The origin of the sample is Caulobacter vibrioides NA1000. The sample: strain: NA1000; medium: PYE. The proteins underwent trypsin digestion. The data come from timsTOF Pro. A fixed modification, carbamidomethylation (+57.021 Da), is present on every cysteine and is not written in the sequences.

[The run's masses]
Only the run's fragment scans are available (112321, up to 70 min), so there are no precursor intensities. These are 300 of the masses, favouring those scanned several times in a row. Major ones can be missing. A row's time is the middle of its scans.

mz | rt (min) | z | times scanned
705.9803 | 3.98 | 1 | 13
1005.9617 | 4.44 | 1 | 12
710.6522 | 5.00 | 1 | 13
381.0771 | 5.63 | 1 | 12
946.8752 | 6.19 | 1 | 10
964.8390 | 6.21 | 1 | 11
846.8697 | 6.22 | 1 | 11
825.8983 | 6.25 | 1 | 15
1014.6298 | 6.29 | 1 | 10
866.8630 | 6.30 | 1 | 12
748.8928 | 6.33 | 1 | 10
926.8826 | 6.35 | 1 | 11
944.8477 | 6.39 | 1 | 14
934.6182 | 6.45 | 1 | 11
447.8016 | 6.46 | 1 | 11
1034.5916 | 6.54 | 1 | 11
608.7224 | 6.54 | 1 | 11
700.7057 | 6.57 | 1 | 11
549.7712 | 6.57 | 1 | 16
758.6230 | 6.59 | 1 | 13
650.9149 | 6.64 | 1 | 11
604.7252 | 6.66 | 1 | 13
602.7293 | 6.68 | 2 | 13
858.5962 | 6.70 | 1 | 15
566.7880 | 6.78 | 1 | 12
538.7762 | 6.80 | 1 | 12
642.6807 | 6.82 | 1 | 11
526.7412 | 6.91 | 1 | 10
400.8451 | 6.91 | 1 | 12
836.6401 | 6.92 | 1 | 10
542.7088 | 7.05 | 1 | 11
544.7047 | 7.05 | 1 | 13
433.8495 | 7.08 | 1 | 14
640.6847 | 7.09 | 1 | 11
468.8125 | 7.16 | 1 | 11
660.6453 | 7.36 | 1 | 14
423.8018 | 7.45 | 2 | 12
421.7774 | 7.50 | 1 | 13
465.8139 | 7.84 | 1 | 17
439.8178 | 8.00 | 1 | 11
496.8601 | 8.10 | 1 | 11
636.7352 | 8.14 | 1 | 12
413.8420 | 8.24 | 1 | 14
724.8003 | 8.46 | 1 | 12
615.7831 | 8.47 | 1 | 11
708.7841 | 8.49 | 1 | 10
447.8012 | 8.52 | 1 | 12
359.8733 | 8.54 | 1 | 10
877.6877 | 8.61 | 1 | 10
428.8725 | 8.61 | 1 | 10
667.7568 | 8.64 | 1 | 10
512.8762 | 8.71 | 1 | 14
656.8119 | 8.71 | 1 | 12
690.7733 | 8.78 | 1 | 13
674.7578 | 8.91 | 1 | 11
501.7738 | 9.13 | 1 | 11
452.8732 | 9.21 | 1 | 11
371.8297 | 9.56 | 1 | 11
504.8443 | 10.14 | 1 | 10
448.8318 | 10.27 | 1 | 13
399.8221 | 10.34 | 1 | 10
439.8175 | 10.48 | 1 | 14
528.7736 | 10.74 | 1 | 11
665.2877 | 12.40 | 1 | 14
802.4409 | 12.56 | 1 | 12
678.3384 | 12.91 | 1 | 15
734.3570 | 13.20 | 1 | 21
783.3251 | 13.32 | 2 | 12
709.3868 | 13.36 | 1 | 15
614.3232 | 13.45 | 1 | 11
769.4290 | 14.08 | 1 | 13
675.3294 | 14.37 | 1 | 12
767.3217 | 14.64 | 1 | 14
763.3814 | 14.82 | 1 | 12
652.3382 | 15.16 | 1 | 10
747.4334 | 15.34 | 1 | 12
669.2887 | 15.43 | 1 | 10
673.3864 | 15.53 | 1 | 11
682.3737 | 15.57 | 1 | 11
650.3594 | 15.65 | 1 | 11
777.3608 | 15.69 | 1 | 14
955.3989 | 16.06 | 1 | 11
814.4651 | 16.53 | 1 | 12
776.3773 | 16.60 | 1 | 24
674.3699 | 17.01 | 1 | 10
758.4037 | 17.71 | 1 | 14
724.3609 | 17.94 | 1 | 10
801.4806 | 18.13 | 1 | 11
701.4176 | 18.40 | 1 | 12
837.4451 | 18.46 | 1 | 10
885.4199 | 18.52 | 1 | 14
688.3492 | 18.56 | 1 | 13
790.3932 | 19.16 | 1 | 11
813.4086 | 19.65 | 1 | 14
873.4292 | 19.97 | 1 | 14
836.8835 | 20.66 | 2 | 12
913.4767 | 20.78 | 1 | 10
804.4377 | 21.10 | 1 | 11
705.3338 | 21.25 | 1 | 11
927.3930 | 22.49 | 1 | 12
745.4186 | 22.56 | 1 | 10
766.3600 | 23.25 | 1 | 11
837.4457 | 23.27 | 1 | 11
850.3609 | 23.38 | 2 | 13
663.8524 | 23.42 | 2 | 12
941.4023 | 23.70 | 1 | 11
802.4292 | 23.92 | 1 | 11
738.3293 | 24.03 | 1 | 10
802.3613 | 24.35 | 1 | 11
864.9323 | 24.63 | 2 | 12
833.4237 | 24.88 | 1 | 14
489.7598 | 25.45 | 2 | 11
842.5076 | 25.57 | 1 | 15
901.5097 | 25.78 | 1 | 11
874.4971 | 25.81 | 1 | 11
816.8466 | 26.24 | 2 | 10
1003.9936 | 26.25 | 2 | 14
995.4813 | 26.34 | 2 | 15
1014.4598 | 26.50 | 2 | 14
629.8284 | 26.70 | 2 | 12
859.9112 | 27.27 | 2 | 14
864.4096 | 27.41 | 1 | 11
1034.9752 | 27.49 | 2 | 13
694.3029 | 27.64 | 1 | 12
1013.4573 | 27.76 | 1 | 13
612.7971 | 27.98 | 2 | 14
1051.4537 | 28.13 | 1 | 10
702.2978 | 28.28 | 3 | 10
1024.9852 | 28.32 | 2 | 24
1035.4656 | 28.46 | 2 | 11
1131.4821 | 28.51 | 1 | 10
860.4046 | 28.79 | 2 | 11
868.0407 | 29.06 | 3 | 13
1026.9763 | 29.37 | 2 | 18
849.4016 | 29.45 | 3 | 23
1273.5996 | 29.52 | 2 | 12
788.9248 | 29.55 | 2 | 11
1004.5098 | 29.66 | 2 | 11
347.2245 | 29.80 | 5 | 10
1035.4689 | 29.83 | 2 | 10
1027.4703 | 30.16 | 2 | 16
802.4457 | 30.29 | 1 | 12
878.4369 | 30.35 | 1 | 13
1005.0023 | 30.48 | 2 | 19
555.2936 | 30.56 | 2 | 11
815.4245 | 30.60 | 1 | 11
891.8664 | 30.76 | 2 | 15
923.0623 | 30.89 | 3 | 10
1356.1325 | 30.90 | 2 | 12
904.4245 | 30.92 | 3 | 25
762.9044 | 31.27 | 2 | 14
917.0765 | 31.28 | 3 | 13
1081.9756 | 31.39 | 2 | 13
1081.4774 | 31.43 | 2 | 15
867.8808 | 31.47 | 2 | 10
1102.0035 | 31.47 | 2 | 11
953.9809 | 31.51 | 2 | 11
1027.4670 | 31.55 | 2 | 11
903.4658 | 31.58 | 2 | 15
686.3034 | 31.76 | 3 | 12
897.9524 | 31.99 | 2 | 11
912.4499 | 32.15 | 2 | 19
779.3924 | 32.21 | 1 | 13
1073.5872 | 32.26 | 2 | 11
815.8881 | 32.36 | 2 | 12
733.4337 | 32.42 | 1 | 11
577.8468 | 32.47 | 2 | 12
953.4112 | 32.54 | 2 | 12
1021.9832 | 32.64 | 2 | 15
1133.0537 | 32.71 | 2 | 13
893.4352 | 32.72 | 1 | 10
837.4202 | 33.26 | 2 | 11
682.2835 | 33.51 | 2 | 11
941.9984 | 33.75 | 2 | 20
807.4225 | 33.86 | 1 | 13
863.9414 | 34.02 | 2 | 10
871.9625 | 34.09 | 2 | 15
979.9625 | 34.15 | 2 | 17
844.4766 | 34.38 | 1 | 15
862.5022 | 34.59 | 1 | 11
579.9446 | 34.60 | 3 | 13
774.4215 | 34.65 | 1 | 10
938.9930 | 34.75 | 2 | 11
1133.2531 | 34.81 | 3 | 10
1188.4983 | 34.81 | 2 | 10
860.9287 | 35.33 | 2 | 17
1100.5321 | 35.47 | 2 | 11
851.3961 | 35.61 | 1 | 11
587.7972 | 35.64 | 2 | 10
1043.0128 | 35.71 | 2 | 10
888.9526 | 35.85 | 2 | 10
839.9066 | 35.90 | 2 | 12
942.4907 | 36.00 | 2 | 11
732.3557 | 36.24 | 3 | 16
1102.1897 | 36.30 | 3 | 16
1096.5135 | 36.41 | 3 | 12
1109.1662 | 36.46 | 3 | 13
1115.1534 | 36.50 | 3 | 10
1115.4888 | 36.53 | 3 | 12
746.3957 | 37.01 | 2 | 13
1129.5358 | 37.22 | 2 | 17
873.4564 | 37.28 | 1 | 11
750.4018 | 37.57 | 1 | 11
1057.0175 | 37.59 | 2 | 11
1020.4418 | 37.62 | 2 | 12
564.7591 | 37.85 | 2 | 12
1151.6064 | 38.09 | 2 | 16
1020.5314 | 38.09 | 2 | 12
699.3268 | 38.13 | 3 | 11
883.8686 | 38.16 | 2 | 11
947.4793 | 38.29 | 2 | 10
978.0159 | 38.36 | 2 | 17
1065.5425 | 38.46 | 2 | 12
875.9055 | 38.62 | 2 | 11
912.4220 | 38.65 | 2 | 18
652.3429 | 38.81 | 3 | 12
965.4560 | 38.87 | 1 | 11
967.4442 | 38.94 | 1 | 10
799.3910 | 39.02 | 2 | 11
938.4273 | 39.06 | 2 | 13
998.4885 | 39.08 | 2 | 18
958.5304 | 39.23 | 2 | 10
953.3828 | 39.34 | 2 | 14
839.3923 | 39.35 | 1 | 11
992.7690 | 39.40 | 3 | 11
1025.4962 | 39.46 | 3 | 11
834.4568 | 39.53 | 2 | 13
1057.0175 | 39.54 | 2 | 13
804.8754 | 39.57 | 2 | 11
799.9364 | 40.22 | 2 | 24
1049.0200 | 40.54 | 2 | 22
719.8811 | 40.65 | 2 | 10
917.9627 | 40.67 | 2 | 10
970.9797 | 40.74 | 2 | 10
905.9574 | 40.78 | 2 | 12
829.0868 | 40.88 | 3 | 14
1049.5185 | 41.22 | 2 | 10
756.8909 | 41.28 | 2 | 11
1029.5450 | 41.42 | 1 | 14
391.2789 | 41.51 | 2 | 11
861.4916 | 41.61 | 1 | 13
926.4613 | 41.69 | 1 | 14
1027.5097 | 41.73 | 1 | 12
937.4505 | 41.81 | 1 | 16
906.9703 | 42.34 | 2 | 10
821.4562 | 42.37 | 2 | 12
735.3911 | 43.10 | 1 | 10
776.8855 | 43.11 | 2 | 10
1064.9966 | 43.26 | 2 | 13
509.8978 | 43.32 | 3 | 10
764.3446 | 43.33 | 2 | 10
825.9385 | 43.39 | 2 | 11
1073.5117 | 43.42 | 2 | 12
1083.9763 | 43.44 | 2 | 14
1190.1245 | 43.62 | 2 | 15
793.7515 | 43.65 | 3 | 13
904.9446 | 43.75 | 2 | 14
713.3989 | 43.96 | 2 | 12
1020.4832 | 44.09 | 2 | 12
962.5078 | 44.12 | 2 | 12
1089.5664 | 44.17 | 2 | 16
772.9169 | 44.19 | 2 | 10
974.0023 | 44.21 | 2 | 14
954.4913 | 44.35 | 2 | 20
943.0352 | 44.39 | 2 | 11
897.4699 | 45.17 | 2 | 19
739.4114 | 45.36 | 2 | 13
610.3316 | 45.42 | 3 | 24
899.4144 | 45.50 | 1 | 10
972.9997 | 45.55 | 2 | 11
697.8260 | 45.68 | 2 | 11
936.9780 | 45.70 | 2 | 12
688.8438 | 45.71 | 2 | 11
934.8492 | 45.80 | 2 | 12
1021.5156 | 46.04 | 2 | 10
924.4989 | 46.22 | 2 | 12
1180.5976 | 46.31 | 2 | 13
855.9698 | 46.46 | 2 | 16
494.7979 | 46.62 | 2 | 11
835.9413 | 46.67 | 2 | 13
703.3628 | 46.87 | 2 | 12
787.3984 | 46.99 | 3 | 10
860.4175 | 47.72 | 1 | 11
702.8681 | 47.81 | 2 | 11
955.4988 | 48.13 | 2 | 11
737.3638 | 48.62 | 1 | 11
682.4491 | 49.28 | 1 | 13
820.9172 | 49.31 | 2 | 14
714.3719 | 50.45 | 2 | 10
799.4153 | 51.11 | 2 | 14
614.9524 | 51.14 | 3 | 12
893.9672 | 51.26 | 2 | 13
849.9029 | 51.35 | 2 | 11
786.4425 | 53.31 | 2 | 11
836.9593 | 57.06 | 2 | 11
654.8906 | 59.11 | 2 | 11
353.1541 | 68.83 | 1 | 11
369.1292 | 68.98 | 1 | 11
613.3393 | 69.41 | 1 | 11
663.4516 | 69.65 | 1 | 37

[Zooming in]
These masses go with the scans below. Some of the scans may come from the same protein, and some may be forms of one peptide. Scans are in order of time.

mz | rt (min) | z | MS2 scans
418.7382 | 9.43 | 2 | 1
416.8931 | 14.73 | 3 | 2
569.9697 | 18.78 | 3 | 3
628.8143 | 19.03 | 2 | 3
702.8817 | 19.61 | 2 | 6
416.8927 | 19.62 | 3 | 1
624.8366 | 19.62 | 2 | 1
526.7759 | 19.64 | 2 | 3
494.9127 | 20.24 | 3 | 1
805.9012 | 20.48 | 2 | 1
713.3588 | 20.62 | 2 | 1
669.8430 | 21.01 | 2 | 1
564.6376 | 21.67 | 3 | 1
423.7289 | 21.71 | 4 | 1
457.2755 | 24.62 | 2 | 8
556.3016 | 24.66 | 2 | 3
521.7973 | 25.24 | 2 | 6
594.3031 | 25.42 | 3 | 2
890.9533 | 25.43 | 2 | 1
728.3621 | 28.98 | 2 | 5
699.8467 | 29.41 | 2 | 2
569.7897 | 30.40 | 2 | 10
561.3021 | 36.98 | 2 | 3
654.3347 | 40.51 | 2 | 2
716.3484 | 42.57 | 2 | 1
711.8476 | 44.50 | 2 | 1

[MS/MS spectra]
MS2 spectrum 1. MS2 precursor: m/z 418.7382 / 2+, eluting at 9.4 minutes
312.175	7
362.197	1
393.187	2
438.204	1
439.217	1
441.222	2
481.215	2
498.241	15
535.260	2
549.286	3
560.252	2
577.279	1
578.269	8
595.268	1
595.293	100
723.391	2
Peak labels: y2 = 312.18, y3 = 441.22, y4 = 498.24, y5 = 595.29, y6 = 723.39, y6++ = 362.20, y4-NH3 = 481.22, y5-H2O = 577.28, y5-NH3 = 578.27
Sequence: IKPGEHR (confidence 99%)

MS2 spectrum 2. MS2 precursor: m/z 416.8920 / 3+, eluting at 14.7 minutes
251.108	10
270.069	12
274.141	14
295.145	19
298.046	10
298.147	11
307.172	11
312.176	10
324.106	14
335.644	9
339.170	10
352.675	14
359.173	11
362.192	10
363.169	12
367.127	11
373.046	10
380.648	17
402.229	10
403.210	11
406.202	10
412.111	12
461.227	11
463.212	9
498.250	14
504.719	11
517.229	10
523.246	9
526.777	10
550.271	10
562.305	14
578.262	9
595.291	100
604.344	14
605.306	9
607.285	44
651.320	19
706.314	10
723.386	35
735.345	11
Compared with scan 1, this peptide measures about 412.19 Da heavier. The peaks in common include that scan's y2, y4, y5, y6 and y6++.
Peak labels: y2 = 312.18, y4 = 498.25, y5 = 595.29, y5++ = 298.15, y6 = 723.39, y6++ = 362.19, y9++ = 526.78, y2-NH3 = 295.15, y5-NH3 = 578.26
Sequence: VPSEIKPGEHR (confidence 98%)

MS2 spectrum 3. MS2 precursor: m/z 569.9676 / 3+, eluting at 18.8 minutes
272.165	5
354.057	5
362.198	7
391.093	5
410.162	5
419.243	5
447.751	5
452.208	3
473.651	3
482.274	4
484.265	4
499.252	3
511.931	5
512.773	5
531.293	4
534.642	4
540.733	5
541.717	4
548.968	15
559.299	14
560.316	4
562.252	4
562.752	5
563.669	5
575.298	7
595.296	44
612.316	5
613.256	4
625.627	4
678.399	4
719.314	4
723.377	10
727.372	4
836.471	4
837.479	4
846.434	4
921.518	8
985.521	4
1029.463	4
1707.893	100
Compared with scan 2, this peptide measures about 459.23 Da heavier. Shared peaks include scan 2's y5, y6 and y6++.
Peak labels: y5 = 595.30, y6 = 723.38, y6++ = 362.20, y7 = 836.47, y10++ = 575.30, b5 = 559.30, b9 = 985.52, b9-CH4SO = 921.52, p = 1707.89
Sequence: M[Oxidation]RVGVPSEIKPGEHR (confidence 90%)

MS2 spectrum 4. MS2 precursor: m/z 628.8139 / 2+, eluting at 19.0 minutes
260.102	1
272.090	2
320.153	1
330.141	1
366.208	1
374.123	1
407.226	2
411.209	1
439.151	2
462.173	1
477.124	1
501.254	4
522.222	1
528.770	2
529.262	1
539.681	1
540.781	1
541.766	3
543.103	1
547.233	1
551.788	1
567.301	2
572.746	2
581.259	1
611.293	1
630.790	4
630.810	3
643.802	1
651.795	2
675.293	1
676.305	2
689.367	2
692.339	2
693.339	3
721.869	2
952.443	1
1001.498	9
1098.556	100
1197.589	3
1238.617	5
Peak labels: y3 = 407.23, y6 = 689.37, y9 = 1001.50, y9++ = 501.25, y10 = 1098.56, y10-H2O++ = 540.78
Sequence: ASPPNTPANPYK (confidence 30%)

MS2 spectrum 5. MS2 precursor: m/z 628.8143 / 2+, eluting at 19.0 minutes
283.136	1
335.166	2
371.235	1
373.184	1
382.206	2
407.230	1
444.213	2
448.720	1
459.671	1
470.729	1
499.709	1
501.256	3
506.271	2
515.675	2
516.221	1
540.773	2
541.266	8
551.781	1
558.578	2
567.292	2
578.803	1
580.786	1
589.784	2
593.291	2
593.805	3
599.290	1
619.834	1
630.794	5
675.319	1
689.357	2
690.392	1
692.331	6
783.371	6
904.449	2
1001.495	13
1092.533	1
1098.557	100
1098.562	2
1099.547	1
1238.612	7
Peak labels: y3 = 407.23, y6 = 689.36, y8 = 904.45, y9 = 1001.50, y9++ = 501.26, y10 = 1098.56, y11++ = 593.29, y8-NH3++ = 444.21, y10-H2O++ = 540.77, y10-NH3++ = 541.27, b4-H2O = 335.17
Sequence: ASPPNTPANPYK (confidence 99%)

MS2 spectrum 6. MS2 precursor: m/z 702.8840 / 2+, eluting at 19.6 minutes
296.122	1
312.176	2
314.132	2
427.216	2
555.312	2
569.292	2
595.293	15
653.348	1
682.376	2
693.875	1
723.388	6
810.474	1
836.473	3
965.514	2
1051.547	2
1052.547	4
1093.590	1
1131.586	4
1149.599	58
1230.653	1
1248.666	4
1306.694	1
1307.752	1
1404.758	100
Relative to scan 2, the neutral mass is about 156.10 Da heavier. Shared peaks include that scan's y2, y5 and y6.
Peak labels: y2 = 312.18, y5 = 595.29, y6 = 723.39, y7 = 836.47, y8 = 965.51, y9 = 1052.55, y10 = 1149.60, y11 = 1248.67, y12++ = 653.35, b6 = 569.29, b7 = 682.38, b8 = 810.47, b11 = 1093.59, b12 = 1230.65, y10-H2O = 1131.59, p-H2O++ = 693.88, p = 1404.76, int. PSE-H2O = 296.12, int. PSE = 314.13, int. PSEI = 427.22, int. PSEIK = 555.31
Sequence: VGVPSEIKPGEHR (confidence 99%)

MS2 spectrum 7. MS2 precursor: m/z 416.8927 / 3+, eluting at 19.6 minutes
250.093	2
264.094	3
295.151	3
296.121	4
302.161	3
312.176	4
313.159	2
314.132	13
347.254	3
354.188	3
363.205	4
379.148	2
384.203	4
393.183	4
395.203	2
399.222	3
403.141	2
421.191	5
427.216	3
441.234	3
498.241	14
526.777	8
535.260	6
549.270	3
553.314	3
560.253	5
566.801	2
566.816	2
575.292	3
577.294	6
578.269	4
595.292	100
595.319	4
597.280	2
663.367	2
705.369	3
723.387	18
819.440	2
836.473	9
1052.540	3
The same precursor as scan 2, but 5 min later. The peaks in common include that scan's y2, y4, y5, y6 and y9++.
Peak labels: y2 = 312.18, y4 = 498.24, y5 = 595.29, y6 = 723.39, y7 = 836.47, y9 = 1052.54, y9++ = 526.78, y2-NH3 = 295.15, y5-NH3 = 578.27, y6-H2O = 705.37, y7-NH3 = 819.44, int. PSE-H2O = 296.12, int. PSE = 314.13, int. PSEI = 427.22
Sequence: VPSEIKPGEHR (confidence 99%)

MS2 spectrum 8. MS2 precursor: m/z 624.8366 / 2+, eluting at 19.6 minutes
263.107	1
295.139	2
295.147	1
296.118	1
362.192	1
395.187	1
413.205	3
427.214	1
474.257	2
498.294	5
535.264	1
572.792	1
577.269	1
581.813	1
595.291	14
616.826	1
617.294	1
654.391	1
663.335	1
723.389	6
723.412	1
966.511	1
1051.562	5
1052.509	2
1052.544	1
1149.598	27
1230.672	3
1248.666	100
Same neutral mass as scan 7, at another charge and at about the same time. Recurring here: that scan's y5, y6 and y9.
Peak labels: y5 = 595.29, y6 = 723.39, y6++ = 362.19, y9 = 1052.54, y10 = 1149.60, b4 = 413.21, b6 = 654.39, y2-NH3 = 295.15, y8-H2O++ = 474.26, b4-H2O = 395.19, p = 1248.67, int. PSEI = 427.21
Sequence: VPSEIKPGEHR (confidence 99%)

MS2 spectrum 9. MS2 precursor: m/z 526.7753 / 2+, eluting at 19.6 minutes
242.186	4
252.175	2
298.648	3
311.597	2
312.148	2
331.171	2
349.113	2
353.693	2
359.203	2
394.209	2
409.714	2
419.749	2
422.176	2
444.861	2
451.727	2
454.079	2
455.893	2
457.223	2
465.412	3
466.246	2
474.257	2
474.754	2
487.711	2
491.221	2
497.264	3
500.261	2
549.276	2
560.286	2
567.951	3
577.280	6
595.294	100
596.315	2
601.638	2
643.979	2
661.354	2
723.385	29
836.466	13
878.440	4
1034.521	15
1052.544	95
Against scan 7, this peptide measures about 196.12 Da lighter. The peaks in common include scan 7's y5, y6 and y7.
Peak labels: y5 = 595.29, y6 = 723.39, y7 = 836.47, b8 = 878.44, y5-H2O = 577.28, y8-H2O++ = 474.26, y8-NH3++ = 474.75, p = 1052.54, int. IK = 242.19
Sequence: SEIKPGEHR (confidence 98%)

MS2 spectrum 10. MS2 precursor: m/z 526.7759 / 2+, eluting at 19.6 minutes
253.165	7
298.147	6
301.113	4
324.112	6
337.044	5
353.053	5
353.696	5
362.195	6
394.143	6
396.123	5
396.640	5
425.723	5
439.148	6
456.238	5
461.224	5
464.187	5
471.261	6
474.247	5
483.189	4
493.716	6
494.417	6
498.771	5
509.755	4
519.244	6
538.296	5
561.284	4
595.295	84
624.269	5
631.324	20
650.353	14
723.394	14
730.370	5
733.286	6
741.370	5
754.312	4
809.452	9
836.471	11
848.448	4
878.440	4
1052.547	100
Same precursor as scan 9 and at about the same time. Shared peaks include scan 9's b8, y5, y6 and y7.
Peak labels: y5 = 595.30, y5++ = 298.15, y6 = 723.39, y6++ = 362.20, y7 = 836.47, b7 = 741.37, b8 = 878.44, y8-H2O++ = 474.25, b5-NH3 = 538.30, p = 1052.55
Sequence: SEIKPGEHR (confidence 99%)

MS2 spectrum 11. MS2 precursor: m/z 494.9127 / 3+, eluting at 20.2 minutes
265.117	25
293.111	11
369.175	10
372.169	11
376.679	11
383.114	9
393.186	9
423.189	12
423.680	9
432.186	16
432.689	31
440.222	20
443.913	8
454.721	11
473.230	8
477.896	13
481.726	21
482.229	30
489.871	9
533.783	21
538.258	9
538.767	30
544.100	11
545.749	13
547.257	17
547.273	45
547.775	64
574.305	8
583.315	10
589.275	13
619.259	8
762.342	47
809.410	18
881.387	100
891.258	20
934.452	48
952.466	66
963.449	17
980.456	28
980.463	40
Peak labels: b2 = 293.11, b8 = 881.39, b9 = 980.46, b10++ = 547.27, b7-H2O = 762.34, b8-H2O++ = 432.19, b9-H2O++ = 481.73, a2 = 265.12, a9 = 952.47
Sequence: EYVGHGHTVIVQSG (confidence 25%)

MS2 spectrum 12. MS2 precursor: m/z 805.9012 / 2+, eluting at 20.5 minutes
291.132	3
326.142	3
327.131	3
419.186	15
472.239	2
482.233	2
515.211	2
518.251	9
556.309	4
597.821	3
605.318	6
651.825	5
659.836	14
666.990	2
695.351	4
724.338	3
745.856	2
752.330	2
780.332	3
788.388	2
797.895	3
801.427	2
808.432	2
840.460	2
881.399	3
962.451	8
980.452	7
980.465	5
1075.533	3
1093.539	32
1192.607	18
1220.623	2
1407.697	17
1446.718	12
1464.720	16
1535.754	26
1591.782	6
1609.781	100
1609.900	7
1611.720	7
Peak labels: y4 = 291.13, y5 = 419.19, y6 = 518.25, y14++ = 659.84, b7 = 780.33, b8 = 881.40, b9 = 980.47, b10 = 1093.54, b11 = 1192.61, b13 = 1407.70, b14 = 1464.72, b15 = 1535.75, b9-H2O = 962.45, b10-H2O = 1075.53, b12-H2O++ = 651.83, b13-H2O++ = 695.35, b14-H2O = 1446.72, b14-NH3++ = 724.34
Sequence: EYVGHGHTVIVQSGAG (confidence 99%)

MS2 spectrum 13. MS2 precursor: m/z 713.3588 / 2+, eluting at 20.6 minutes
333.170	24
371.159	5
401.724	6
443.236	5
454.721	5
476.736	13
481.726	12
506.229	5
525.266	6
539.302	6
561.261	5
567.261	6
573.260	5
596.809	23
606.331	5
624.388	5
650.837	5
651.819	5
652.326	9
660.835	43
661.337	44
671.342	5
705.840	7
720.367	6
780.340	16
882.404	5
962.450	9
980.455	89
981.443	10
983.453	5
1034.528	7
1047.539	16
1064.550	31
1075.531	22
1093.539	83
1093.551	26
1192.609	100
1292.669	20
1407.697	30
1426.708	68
Against scan 12, the neutral mass is about 185.08 Da lighter. The peaks in common include that scan's b7, b9, b10 and b11.
Peak labels: y10 = 1034.53, b7 = 780.34, b9 = 980.46, b10 = 1093.54, b11 = 1192.61, b11++ = 596.81, b12++ = 660.84, b9-H2O = 962.45, b9-H2O++ = 481.73, b10-H2O = 1075.53, b12-NH3++ = 652.33, b12++ isotope = 661.34
Sequence: EYVGHGHTVIVQS (confidence 99%)

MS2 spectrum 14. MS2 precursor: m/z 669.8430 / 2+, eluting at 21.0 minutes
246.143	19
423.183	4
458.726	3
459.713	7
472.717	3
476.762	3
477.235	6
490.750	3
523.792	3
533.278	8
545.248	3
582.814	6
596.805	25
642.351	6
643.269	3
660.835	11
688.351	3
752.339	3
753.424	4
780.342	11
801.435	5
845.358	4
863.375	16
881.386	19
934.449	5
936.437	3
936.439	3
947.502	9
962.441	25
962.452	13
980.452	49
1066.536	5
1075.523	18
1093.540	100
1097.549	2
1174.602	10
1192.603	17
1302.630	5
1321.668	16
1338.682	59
Against scan 13, the neutral mass is about 87.03 Da lighter. Shared peaks include that scan's b7, b9, b10, b11 and b11++. Shifted by that mass: that scan's y10 to 947.50 (y9 here).
Peak labels: y2 = 246.14, y7 = 753.42, y9 = 947.50, y10++ = 523.79, b7 = 780.34, b8 = 881.39, b9 = 980.45, b10 = 1093.54, b11 = 1192.60, b11++ = 596.81, b8-H2O = 863.38, b9-H2O = 962.45, b10-H2O = 1075.52, b11-H2O = 1174.60, a7 = 752.34, p-H2O++ = 660.84, p = 1338.68
Sequence: EYVGHGHTVIVQ (confidence 99%)

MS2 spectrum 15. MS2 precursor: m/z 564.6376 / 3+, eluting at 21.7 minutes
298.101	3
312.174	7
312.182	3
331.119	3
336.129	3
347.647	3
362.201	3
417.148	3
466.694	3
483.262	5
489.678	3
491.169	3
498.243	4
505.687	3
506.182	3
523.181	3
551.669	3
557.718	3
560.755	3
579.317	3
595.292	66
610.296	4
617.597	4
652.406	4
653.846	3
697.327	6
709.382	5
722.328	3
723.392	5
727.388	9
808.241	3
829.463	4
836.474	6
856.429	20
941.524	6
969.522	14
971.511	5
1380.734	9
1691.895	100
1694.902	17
Compared with scan 3, this peptide measures about 15.99 Da lighter. Recurring here: that scan's y5, y6, y6++ and y7. Moved by the same mass: that scan's b9 to 969.52.
Peak labels: y2 = 312.18, y4 = 498.24, y5 = 595.29, y6 = 723.39, y6++ = 362.20, y7 = 836.47, y8++ = 483.26, b7 = 727.39, b8 = 856.43, b9 = 969.52, b13 = 1380.73, b6-NH3++ = 312.17, b7-H2O = 709.38, a9 = 941.52, p = 1691.90
Sequence: MRVGVPSEIKPGEHR (confidence 90%)

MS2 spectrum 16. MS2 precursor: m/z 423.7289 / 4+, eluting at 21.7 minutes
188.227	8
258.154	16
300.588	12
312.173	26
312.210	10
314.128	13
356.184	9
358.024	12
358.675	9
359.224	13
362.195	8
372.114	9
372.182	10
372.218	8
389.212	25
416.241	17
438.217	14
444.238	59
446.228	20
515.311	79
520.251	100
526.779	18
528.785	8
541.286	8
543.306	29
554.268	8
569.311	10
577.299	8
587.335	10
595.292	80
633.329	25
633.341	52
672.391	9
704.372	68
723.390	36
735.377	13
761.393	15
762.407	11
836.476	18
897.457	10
The same neutral mass as scan 15, in a different charge state and at about the same time. Shared peaks include that scan's y2, y5, y6, y6++ and y7.
Peak labels: y2 = 312.17, y5 = 595.29, y6 = 723.39, y6++ = 362.20, y7 = 836.48, y9++ = 526.78, b4 = 444.24, b5 = 543.31, a3 = 359.22, a4 = 416.24, a5 = 515.31
Sequence: MRVGVPSEIKPGEHR (confidence 99%)

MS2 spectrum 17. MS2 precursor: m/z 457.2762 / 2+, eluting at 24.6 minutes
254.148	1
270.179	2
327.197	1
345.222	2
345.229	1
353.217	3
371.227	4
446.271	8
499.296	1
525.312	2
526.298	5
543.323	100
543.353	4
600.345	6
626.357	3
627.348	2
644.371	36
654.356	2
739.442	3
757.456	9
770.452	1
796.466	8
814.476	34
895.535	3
Peak labels: y3 = 345.22, y4 = 446.27, y5 = 543.32, y6 = 644.37, y7 = 757.46, y8 = 814.48, b3 = 270.18, b4 = 371.23, y5-H2O = 525.31, y5-NH3 = 526.30, y6-H2O = 626.36, y6-NH3 = 627.35, y8-H2O = 796.47, b4-H2O = 353.22
Sequence: VGLTPTAVR (confidence 99%)

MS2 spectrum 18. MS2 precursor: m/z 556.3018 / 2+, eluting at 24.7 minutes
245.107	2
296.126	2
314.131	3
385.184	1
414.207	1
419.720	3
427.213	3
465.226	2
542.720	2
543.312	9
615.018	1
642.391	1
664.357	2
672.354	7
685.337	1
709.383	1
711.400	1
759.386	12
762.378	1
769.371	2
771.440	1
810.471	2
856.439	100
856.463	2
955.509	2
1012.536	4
Relative to scan 6, this peptide measures about 293.16 Da lighter. Recurring here: scan 6's b8. Moved by the same mass: that scan's y7 to 543.31 (y5 here), y8 to 672.35 (y6 here), y9 to 759.39 (y7 here), y10 to 856.44 (y8 here), y11 to 955.51 (y9 here).
Peak labels: y5 = 543.31, y6 = 672.35, y7 = 759.39, y8 = 856.44, y9 = 955.51, y10 = 1012.54, b8 = 810.47, y8-H2O++ = 419.72
Sequence: VGVPSEIKPGE (confidence 99%)

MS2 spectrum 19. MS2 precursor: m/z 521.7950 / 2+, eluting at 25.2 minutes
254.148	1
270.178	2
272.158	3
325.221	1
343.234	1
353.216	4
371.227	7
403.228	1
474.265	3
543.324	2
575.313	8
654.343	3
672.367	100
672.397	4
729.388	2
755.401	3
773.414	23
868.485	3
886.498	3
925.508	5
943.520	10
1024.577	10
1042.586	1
Compared with scan 17, the neutral mass is about 129.04 Da heavier. The peaks in common include scan 17's b3 and b4. Shifted by that mass: scan 17's y3 to 474.27 (y4 here), y4 to 575.31 (y5 here), y5 to 672.37 (y6 here), y6 to 773.41 (y7 here), y7 to 886.50 (y8 here).
Peak labels: y3 = 403.23, y4 = 474.27, y5 = 575.31, y6 = 672.37, y7 = 773.41, y8 = 886.50, y9 = 943.52, b3 = 270.18, b4 = 371.23, y7-H2O = 755.40, y8-H2O = 868.49, y9-H2O = 925.51, b4-H2O = 353.22, a4 = 343.23, p = 1042.59, int. GLT-H2O = 254.15, int. GLT = 272.16
Sequence: VGLTPTAVRE (confidence 99%)

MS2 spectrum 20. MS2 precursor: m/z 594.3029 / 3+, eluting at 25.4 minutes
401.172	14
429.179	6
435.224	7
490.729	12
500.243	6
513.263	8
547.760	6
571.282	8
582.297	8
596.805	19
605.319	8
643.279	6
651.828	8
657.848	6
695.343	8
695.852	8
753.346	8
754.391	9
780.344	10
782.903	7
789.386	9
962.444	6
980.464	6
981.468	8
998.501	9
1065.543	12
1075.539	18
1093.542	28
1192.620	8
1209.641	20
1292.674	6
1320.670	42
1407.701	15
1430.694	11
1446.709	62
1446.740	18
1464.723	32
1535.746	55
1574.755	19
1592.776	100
Compared with scan 12, this peptide measures about 170.10 Da heavier. The peaks in common include that scan's b7, b9, b10, b11, b13, b14 and b15.
Peak labels: b6 = 643.28, b7 = 780.34, b9 = 980.46, b9++ = 490.73, b10 = 1093.54, b11 = 1192.62, b11++ = 596.81, b12 = 1320.67, b13 = 1407.70, b14 = 1464.72, b15 = 1535.75, b16 = 1592.78, y7-H2O = 571.28, y14-H2O++ = 657.85, b9-H2O = 962.44, b10-H2O = 1075.54, b12-H2O++ = 651.83, b13-H2O++ = 695.34, b13-NH3++ = 695.85, b14-H2O = 1446.71, b16-H2O = 1574.76, a10 = 1065.54, a12 = 1292.67
Sequence: EYVGHGHTVIVQSGAGLG (confidence 99%)

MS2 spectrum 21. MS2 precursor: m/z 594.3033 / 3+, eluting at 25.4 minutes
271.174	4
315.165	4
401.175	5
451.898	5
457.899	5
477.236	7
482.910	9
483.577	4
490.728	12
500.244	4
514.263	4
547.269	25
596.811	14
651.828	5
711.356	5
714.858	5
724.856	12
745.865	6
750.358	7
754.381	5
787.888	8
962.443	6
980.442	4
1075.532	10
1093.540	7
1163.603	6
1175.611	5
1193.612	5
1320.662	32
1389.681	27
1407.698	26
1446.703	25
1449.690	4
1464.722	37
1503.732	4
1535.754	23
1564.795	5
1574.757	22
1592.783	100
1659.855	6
The same precursor as scan 20 and at about the same time. Shared peaks include scan 20's b9++, b10, b11++, b12, b13, b14, b15 and b16.
Peak labels: b9 = 980.44, b9++ = 490.73, b10 = 1093.54, b10++ = 547.27, b11++ = 596.81, b12 = 1320.66, b13 = 1407.70, b14 = 1464.72, b15 = 1535.75, b16 = 1592.78, b9-H2O = 962.44, b10-H2O = 1075.53, b12-H2O++ = 651.83, b13-H2O = 1389.68, b14-H2O = 1446.70, b16-H2O = 1574.76, b16-H2O++ = 787.89, int. VQS = 315.17
Sequence: EYVGHGHTVIVQSGAGLG (confidence 85%)

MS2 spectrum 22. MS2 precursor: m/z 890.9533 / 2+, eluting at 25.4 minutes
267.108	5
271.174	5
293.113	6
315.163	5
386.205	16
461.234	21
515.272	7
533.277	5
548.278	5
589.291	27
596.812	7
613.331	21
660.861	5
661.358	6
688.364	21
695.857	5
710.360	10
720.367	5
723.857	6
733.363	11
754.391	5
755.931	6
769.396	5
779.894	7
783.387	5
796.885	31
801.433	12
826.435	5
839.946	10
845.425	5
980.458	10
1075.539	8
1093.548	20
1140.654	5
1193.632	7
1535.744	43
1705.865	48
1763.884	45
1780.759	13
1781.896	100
The same neutral mass as scan 21, at another charge and at about the same time. Shared peaks include that scan's b9, b10, b11++ and b15.
Peak labels: y6 = 461.23, y7 = 589.29, y8 = 688.36, y9 = 801.43, y17++ = 826.44, b2 = 293.11, b9 = 980.46, b10 = 1093.55, b11++ = 596.81, b15 = 1535.74, b16++ = 796.89, b17 = 1705.87, b10-H2O = 1075.54, b14-H2O++ = 723.86
Sequence: EYVGHGHTVIVQSGAGLG (confidence 99%)

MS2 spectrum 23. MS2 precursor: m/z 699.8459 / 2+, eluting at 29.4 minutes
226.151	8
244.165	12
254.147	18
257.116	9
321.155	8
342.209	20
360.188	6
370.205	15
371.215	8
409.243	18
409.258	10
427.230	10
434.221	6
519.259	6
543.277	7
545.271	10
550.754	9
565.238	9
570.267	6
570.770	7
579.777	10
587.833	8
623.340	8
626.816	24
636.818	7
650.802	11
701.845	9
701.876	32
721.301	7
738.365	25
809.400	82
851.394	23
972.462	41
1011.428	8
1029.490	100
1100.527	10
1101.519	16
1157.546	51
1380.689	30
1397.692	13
Peak labels: y3 = 409.24, y5 = 623.34, y6 = 738.37, y7 = 809.40, y8 = 972.46, y9 = 1029.49, y10 = 1100.53, y11 = 1157.55, b5 = 370.21, b6 = 427.23, y11-H2O++ = 570.27, y11-NH3++ = 570.77, y12-H2O++ = 626.82
Sequence: AGLGAGYADDVYVK (confidence 99%)

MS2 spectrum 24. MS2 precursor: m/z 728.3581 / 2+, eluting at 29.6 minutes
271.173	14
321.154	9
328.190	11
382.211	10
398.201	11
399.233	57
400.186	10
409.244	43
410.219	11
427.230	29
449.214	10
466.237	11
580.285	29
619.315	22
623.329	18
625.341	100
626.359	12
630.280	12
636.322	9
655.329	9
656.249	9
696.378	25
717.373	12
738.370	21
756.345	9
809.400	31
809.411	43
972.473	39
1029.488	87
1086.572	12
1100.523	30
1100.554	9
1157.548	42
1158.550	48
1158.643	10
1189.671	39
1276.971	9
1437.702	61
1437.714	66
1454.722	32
Compared with scan 23, this peptide measures about 57.02 Da heavier. The peaks in common include scan 23's y3, y5, y6, y7, y8, y9, y10 and y11. Moved by the same mass: that scan's b5 to 427.23 (b6 here).
Peak labels: y3 = 409.24, y5 = 623.33, y6 = 738.37, y7 = 809.40, y8 = 972.47, y9 = 1029.49, y10 = 1100.52, y11 = 1157.55, b6 = 427.23, y13-H2O++ = 655.33, b7-H2O = 466.24, a6 = 399.23, y11 isotope = 1158.55
Sequence: GAGLGAGYADDVYVK (confidence 99%)

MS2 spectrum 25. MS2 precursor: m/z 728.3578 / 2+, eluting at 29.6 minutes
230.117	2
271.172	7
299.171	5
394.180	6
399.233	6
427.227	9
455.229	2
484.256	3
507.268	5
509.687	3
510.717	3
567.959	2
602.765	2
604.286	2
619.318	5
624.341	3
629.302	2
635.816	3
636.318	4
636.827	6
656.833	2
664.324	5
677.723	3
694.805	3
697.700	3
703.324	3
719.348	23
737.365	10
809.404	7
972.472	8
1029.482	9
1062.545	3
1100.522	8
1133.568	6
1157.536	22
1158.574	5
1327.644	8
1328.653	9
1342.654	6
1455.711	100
Same precursor as scan 24 and at about the same time. Recurring here: scan 24's b6, y7, y8, y9, y10 and y11.
Peak labels: y7 = 809.40, y8 = 972.47, y9 = 1029.48, y10 = 1100.52, y11 = 1157.54, y12++ = 635.82, y13 = 1327.64, y13++ = 664.32, b4 = 299.17, b6 = 427.23, b7 = 484.26, b8-H2O = 629.30, a6 = 399.23, p-H2O++ = 719.35, p = 1455.71, y12++ isotope = 636.32, y13 isotope = 1328.65
Sequence: GAGLGAGYADDVYVK (confidence 99%)

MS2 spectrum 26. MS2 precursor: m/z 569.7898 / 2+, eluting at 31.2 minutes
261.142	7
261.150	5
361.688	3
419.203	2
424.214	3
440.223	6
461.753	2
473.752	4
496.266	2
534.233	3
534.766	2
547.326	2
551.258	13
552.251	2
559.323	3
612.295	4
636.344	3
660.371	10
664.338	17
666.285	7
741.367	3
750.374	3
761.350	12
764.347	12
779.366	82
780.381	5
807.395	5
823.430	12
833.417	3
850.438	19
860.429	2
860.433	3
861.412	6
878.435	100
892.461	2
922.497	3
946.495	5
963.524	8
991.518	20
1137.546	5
Peak labels: y2 = 261.14, b5 = 551.26, b6 = 664.34, b7 = 779.37, b8 = 878.44, b9 = 991.52, b9++ = 496.27, b4-H2O = 419.20, b5-NH3 = 534.23, b7-H2O = 761.35, b8-H2O = 860.43, b8-NH3 = 861.41, a6 = 636.34, a8 = 850.44, a9 = 963.52
Sequence: LGEHNIDVLE (confidence 99%)

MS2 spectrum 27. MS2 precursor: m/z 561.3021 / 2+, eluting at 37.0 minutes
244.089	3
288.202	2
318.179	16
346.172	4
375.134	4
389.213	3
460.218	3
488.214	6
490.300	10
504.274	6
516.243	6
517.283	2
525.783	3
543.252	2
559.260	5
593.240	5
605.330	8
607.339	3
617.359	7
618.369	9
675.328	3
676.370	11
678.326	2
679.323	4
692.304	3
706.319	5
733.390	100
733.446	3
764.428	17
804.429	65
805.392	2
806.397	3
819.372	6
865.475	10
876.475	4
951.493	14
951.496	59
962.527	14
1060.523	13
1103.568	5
Peak labels: y4 = 490.30, y5 = 605.33, y6 = 676.37, y7 = 733.39, y8 = 804.43, y9 = 951.50, y10++ = 525.78, b3 = 318.18, b4 = 389.21, b6 = 517.28, int. GADM = 375.13
Sequence: AVFAGADMIVK (confidence 99%)

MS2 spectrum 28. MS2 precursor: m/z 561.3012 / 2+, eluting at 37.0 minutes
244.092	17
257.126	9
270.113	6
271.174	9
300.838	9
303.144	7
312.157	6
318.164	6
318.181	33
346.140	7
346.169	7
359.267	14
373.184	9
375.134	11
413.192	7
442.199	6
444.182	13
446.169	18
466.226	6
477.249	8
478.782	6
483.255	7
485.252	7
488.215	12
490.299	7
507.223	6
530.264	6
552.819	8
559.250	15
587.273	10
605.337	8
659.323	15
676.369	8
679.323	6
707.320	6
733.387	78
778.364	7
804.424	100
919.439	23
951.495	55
The same precursor as scan 27 and at about the same time. Shared peaks include scan 27's b3, y4, y5, y6, y7, y8 and y9.
Peak labels: y3 = 359.27, y4 = 490.30, y5 = 605.34, y6 = 676.37, y7 = 733.39, y8 = 804.42, y9 = 951.50, b3 = 318.18, int. GAD = 244.09, int. GADM = 375.13
Sequence: AVFAGADMIVK (confidence 99%)

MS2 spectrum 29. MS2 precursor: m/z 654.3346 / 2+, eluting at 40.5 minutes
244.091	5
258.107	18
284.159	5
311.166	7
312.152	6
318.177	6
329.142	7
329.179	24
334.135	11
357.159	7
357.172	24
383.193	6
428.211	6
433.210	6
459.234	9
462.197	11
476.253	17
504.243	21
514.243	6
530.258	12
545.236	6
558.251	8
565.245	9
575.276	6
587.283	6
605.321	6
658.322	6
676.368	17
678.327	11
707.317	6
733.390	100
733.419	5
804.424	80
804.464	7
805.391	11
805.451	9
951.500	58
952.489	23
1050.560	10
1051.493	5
Against scan 27, the neutral mass is about 186.07 Da heavier. Shared peaks include that scan's y5, y6, y7, y8 and y9. Shifted by that mass: scan 27's b3 to 504.24 (b5 here), b4 to 575.28 (b6 here).
Peak labels: y5 = 605.32, y6 = 676.37, y7 = 733.39, y8 = 804.42, y9 = 951.50, y9++ = 476.25, y10 = 1050.56, b3 = 258.11, b4 = 357.17, b5 = 504.24, b6 = 575.28, a4 = 329.18, int. GAD = 244.09
Sequence: ADAVFAGADMIVK (confidence 99%)

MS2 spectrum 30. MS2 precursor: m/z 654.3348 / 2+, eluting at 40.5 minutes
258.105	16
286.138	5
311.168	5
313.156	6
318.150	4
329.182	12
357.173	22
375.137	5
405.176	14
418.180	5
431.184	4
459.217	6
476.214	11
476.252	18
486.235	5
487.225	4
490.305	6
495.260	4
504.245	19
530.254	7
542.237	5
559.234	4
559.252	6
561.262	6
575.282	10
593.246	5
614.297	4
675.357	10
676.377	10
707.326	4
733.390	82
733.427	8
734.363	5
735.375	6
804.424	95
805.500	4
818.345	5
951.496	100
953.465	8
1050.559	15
The same precursor as scan 29 and at about the same time. Shared peaks include that scan's b5, b6, y6, y7, y8, y9, y9++ and y10.
Peak labels: y4 = 490.31, y6 = 676.38, y7 = 733.39, y8 = 804.42, y9 = 951.50, y9++ = 476.25, y10 = 1050.56, b3 = 258.11, b4 = 357.17, b5 = 504.25, b6 = 575.28, b5-H2O = 486.24, b7-H2O = 614.30, a4 = 329.18, int. DAV = 286.14
Sequence: ADAVFAGADMIVK (confidence 99%)

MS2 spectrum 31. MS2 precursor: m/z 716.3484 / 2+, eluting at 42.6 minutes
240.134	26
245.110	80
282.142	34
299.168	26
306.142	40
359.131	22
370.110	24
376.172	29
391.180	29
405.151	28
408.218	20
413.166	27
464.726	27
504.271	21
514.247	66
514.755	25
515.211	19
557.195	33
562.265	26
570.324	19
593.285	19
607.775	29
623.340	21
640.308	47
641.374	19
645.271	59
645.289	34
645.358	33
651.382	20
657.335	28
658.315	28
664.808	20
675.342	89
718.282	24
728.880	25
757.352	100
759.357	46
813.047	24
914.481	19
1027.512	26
Peak labels: y2 = 245.11, y3 = 405.15, y7 = 757.35, b5 = 562.27, b6 = 675.34, b9 = 914.48, b6-H2O = 657.34, b6-NH3 = 658.32, int. PAA = 240.13
Sequence: ATFQNIPAALCPE (confidence 85%)

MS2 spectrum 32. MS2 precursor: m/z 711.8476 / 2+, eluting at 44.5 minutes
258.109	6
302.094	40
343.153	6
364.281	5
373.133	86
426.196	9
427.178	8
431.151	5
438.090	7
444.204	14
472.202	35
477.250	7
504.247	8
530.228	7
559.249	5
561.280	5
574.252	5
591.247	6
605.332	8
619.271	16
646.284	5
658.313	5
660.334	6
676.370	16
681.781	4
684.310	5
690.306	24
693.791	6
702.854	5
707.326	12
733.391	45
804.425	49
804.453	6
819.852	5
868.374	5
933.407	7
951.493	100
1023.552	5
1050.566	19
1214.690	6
Relative to scan 30, this peptide measures about 115.03 Da heavier. Shared peaks include that scan's y6, y7, y8, y9 and y10. Moved by the same mass: scan 30's b3 to 373.13 (b4 here), b4 to 472.20 (b5 here), b5 to 619.27 (b6 here), b6 to 690.31 (b7 here), y4 to 605.33 (y5 here).
Peak labels: y5 = 605.33, y6 = 676.37, y7 = 733.39, y8 = 804.43, y9 = 951.49, y10 = 1050.57, b3 = 302.09, b4 = 373.13, b5 = 472.20, b6 = 619.27, b7 = 690.31, a5 = 444.20, int. ADA = 258.11
Sequence: DADAVFAGADMIVK (confidence 99%)

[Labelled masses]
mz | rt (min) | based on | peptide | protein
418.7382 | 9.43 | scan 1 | IKPGEHR | Alanine dehydrogenase (A0A0H3CC84)
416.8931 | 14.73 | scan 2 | VPSEIKPGEHR | Alanine dehydrogenase (A0A0H3CC84)
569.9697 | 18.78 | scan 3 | M[Oxidation]RVGVPSEIKPGEHR | Alanine dehydrogenase (A0A0H3CC84)
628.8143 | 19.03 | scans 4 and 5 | ASPPNTPANPYK | Uncharacterized protein (A0A0H3C660)
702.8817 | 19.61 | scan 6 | VGVPSEIKPGEHR | Alanine dehydrogenase (A0A0H3CC84)
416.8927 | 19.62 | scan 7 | VPSEIKPGEHR | Alanine dehydrogenase (A0A0H3CC84)
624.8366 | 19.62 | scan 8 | VPSEIKPGEHR | Alanine dehydrogenase (A0A0H3CC84)
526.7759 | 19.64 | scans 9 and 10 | SEIKPGEHR | Alanine dehydrogenase (A0A0H3CC84)
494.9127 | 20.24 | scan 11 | EYVGHGHTVIVQSG (only a guess) | Alanine dehydrogenase (A0A0H3CC84), if the peptide is right
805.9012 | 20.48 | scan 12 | EYVGHGHTVIVQSGAG | Alanine dehydrogenase (A0A0H3CC84)
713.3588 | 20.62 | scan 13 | EYVGHGHTVIVQS | Alanine dehydrogenase (A0A0H3CC84)
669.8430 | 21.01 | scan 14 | EYVGHGHTVIVQ | Alanine dehydrogenase (A0A0H3CC84)
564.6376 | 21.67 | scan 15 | MRVGVPSEIKPGEHR | Alanine dehydrogenase (A0A0H3CC84)
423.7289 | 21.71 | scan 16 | MRVGVPSEIKPGEHR | Alanine dehydrogenase (A0A0H3CC84)
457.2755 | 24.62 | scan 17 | VGLTPTAVR | Alanine dehydrogenase (A0A0H3CC84)
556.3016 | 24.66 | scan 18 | VGVPSEIKPGE | Alanine dehydrogenase (A0A0H3CC84)
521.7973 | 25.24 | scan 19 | VGLTPTAVRE | Alanine dehydrogenase (A0A0H3CC84)
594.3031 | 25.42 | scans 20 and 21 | EYVGHGHTVIVQSGAGLG | Alanine dehydrogenase (A0A0H3CC84)
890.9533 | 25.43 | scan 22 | EYVGHGHTVIVQSGAGLG | Alanine dehydrogenase (A0A0H3CC84)
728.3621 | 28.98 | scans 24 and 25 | GAGLGAGYADDVYVK | Alanine dehydrogenase (A0A0H3CC84)
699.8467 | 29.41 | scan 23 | AGLGAGYADDVYVK | Alanine dehydrogenase (A0A0H3CC84)
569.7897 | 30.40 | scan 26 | LGEHNIDVLE | Trypsin (P00761) of Sus scrofa, a contaminant
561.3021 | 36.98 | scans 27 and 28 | AVFAGADMIVK | Alanine dehydrogenase (A0A0H3CC84)
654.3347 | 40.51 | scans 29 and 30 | ADAVFAGADMIVK | Alanine dehydrogenase (A0A0H3CC84)
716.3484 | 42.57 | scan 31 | ATFQNIPAALCPE | Uncharacterized protein (A0A0H3C660)
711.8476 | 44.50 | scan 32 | DADAVFAGADMIVK | Alanine dehydrogenase (A0A0H3CC84)

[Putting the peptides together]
- Scans 1, 2, 3, 6, 7, 8, 9, 10, 12, 13, 14, 15, 16, 17, 18, 19, 20, 21, 22, 23, 24, 25, 27, 28, 29, 30 and 32: 17 peptides of Alanine dehydrogenase (CCNA_03689, A0A0H3CC84). These scans cover residues 1-52 and 60-73 of its 370 residues. Scan 11 may belong here too.
- Scans 5 and 31: 2 peptides of Uncharacterized protein (CCNA_00594, A0A0H3C660). These scans cover residues 85-96 and 119-131 of its 606 residues. Scan 4 may belong here too.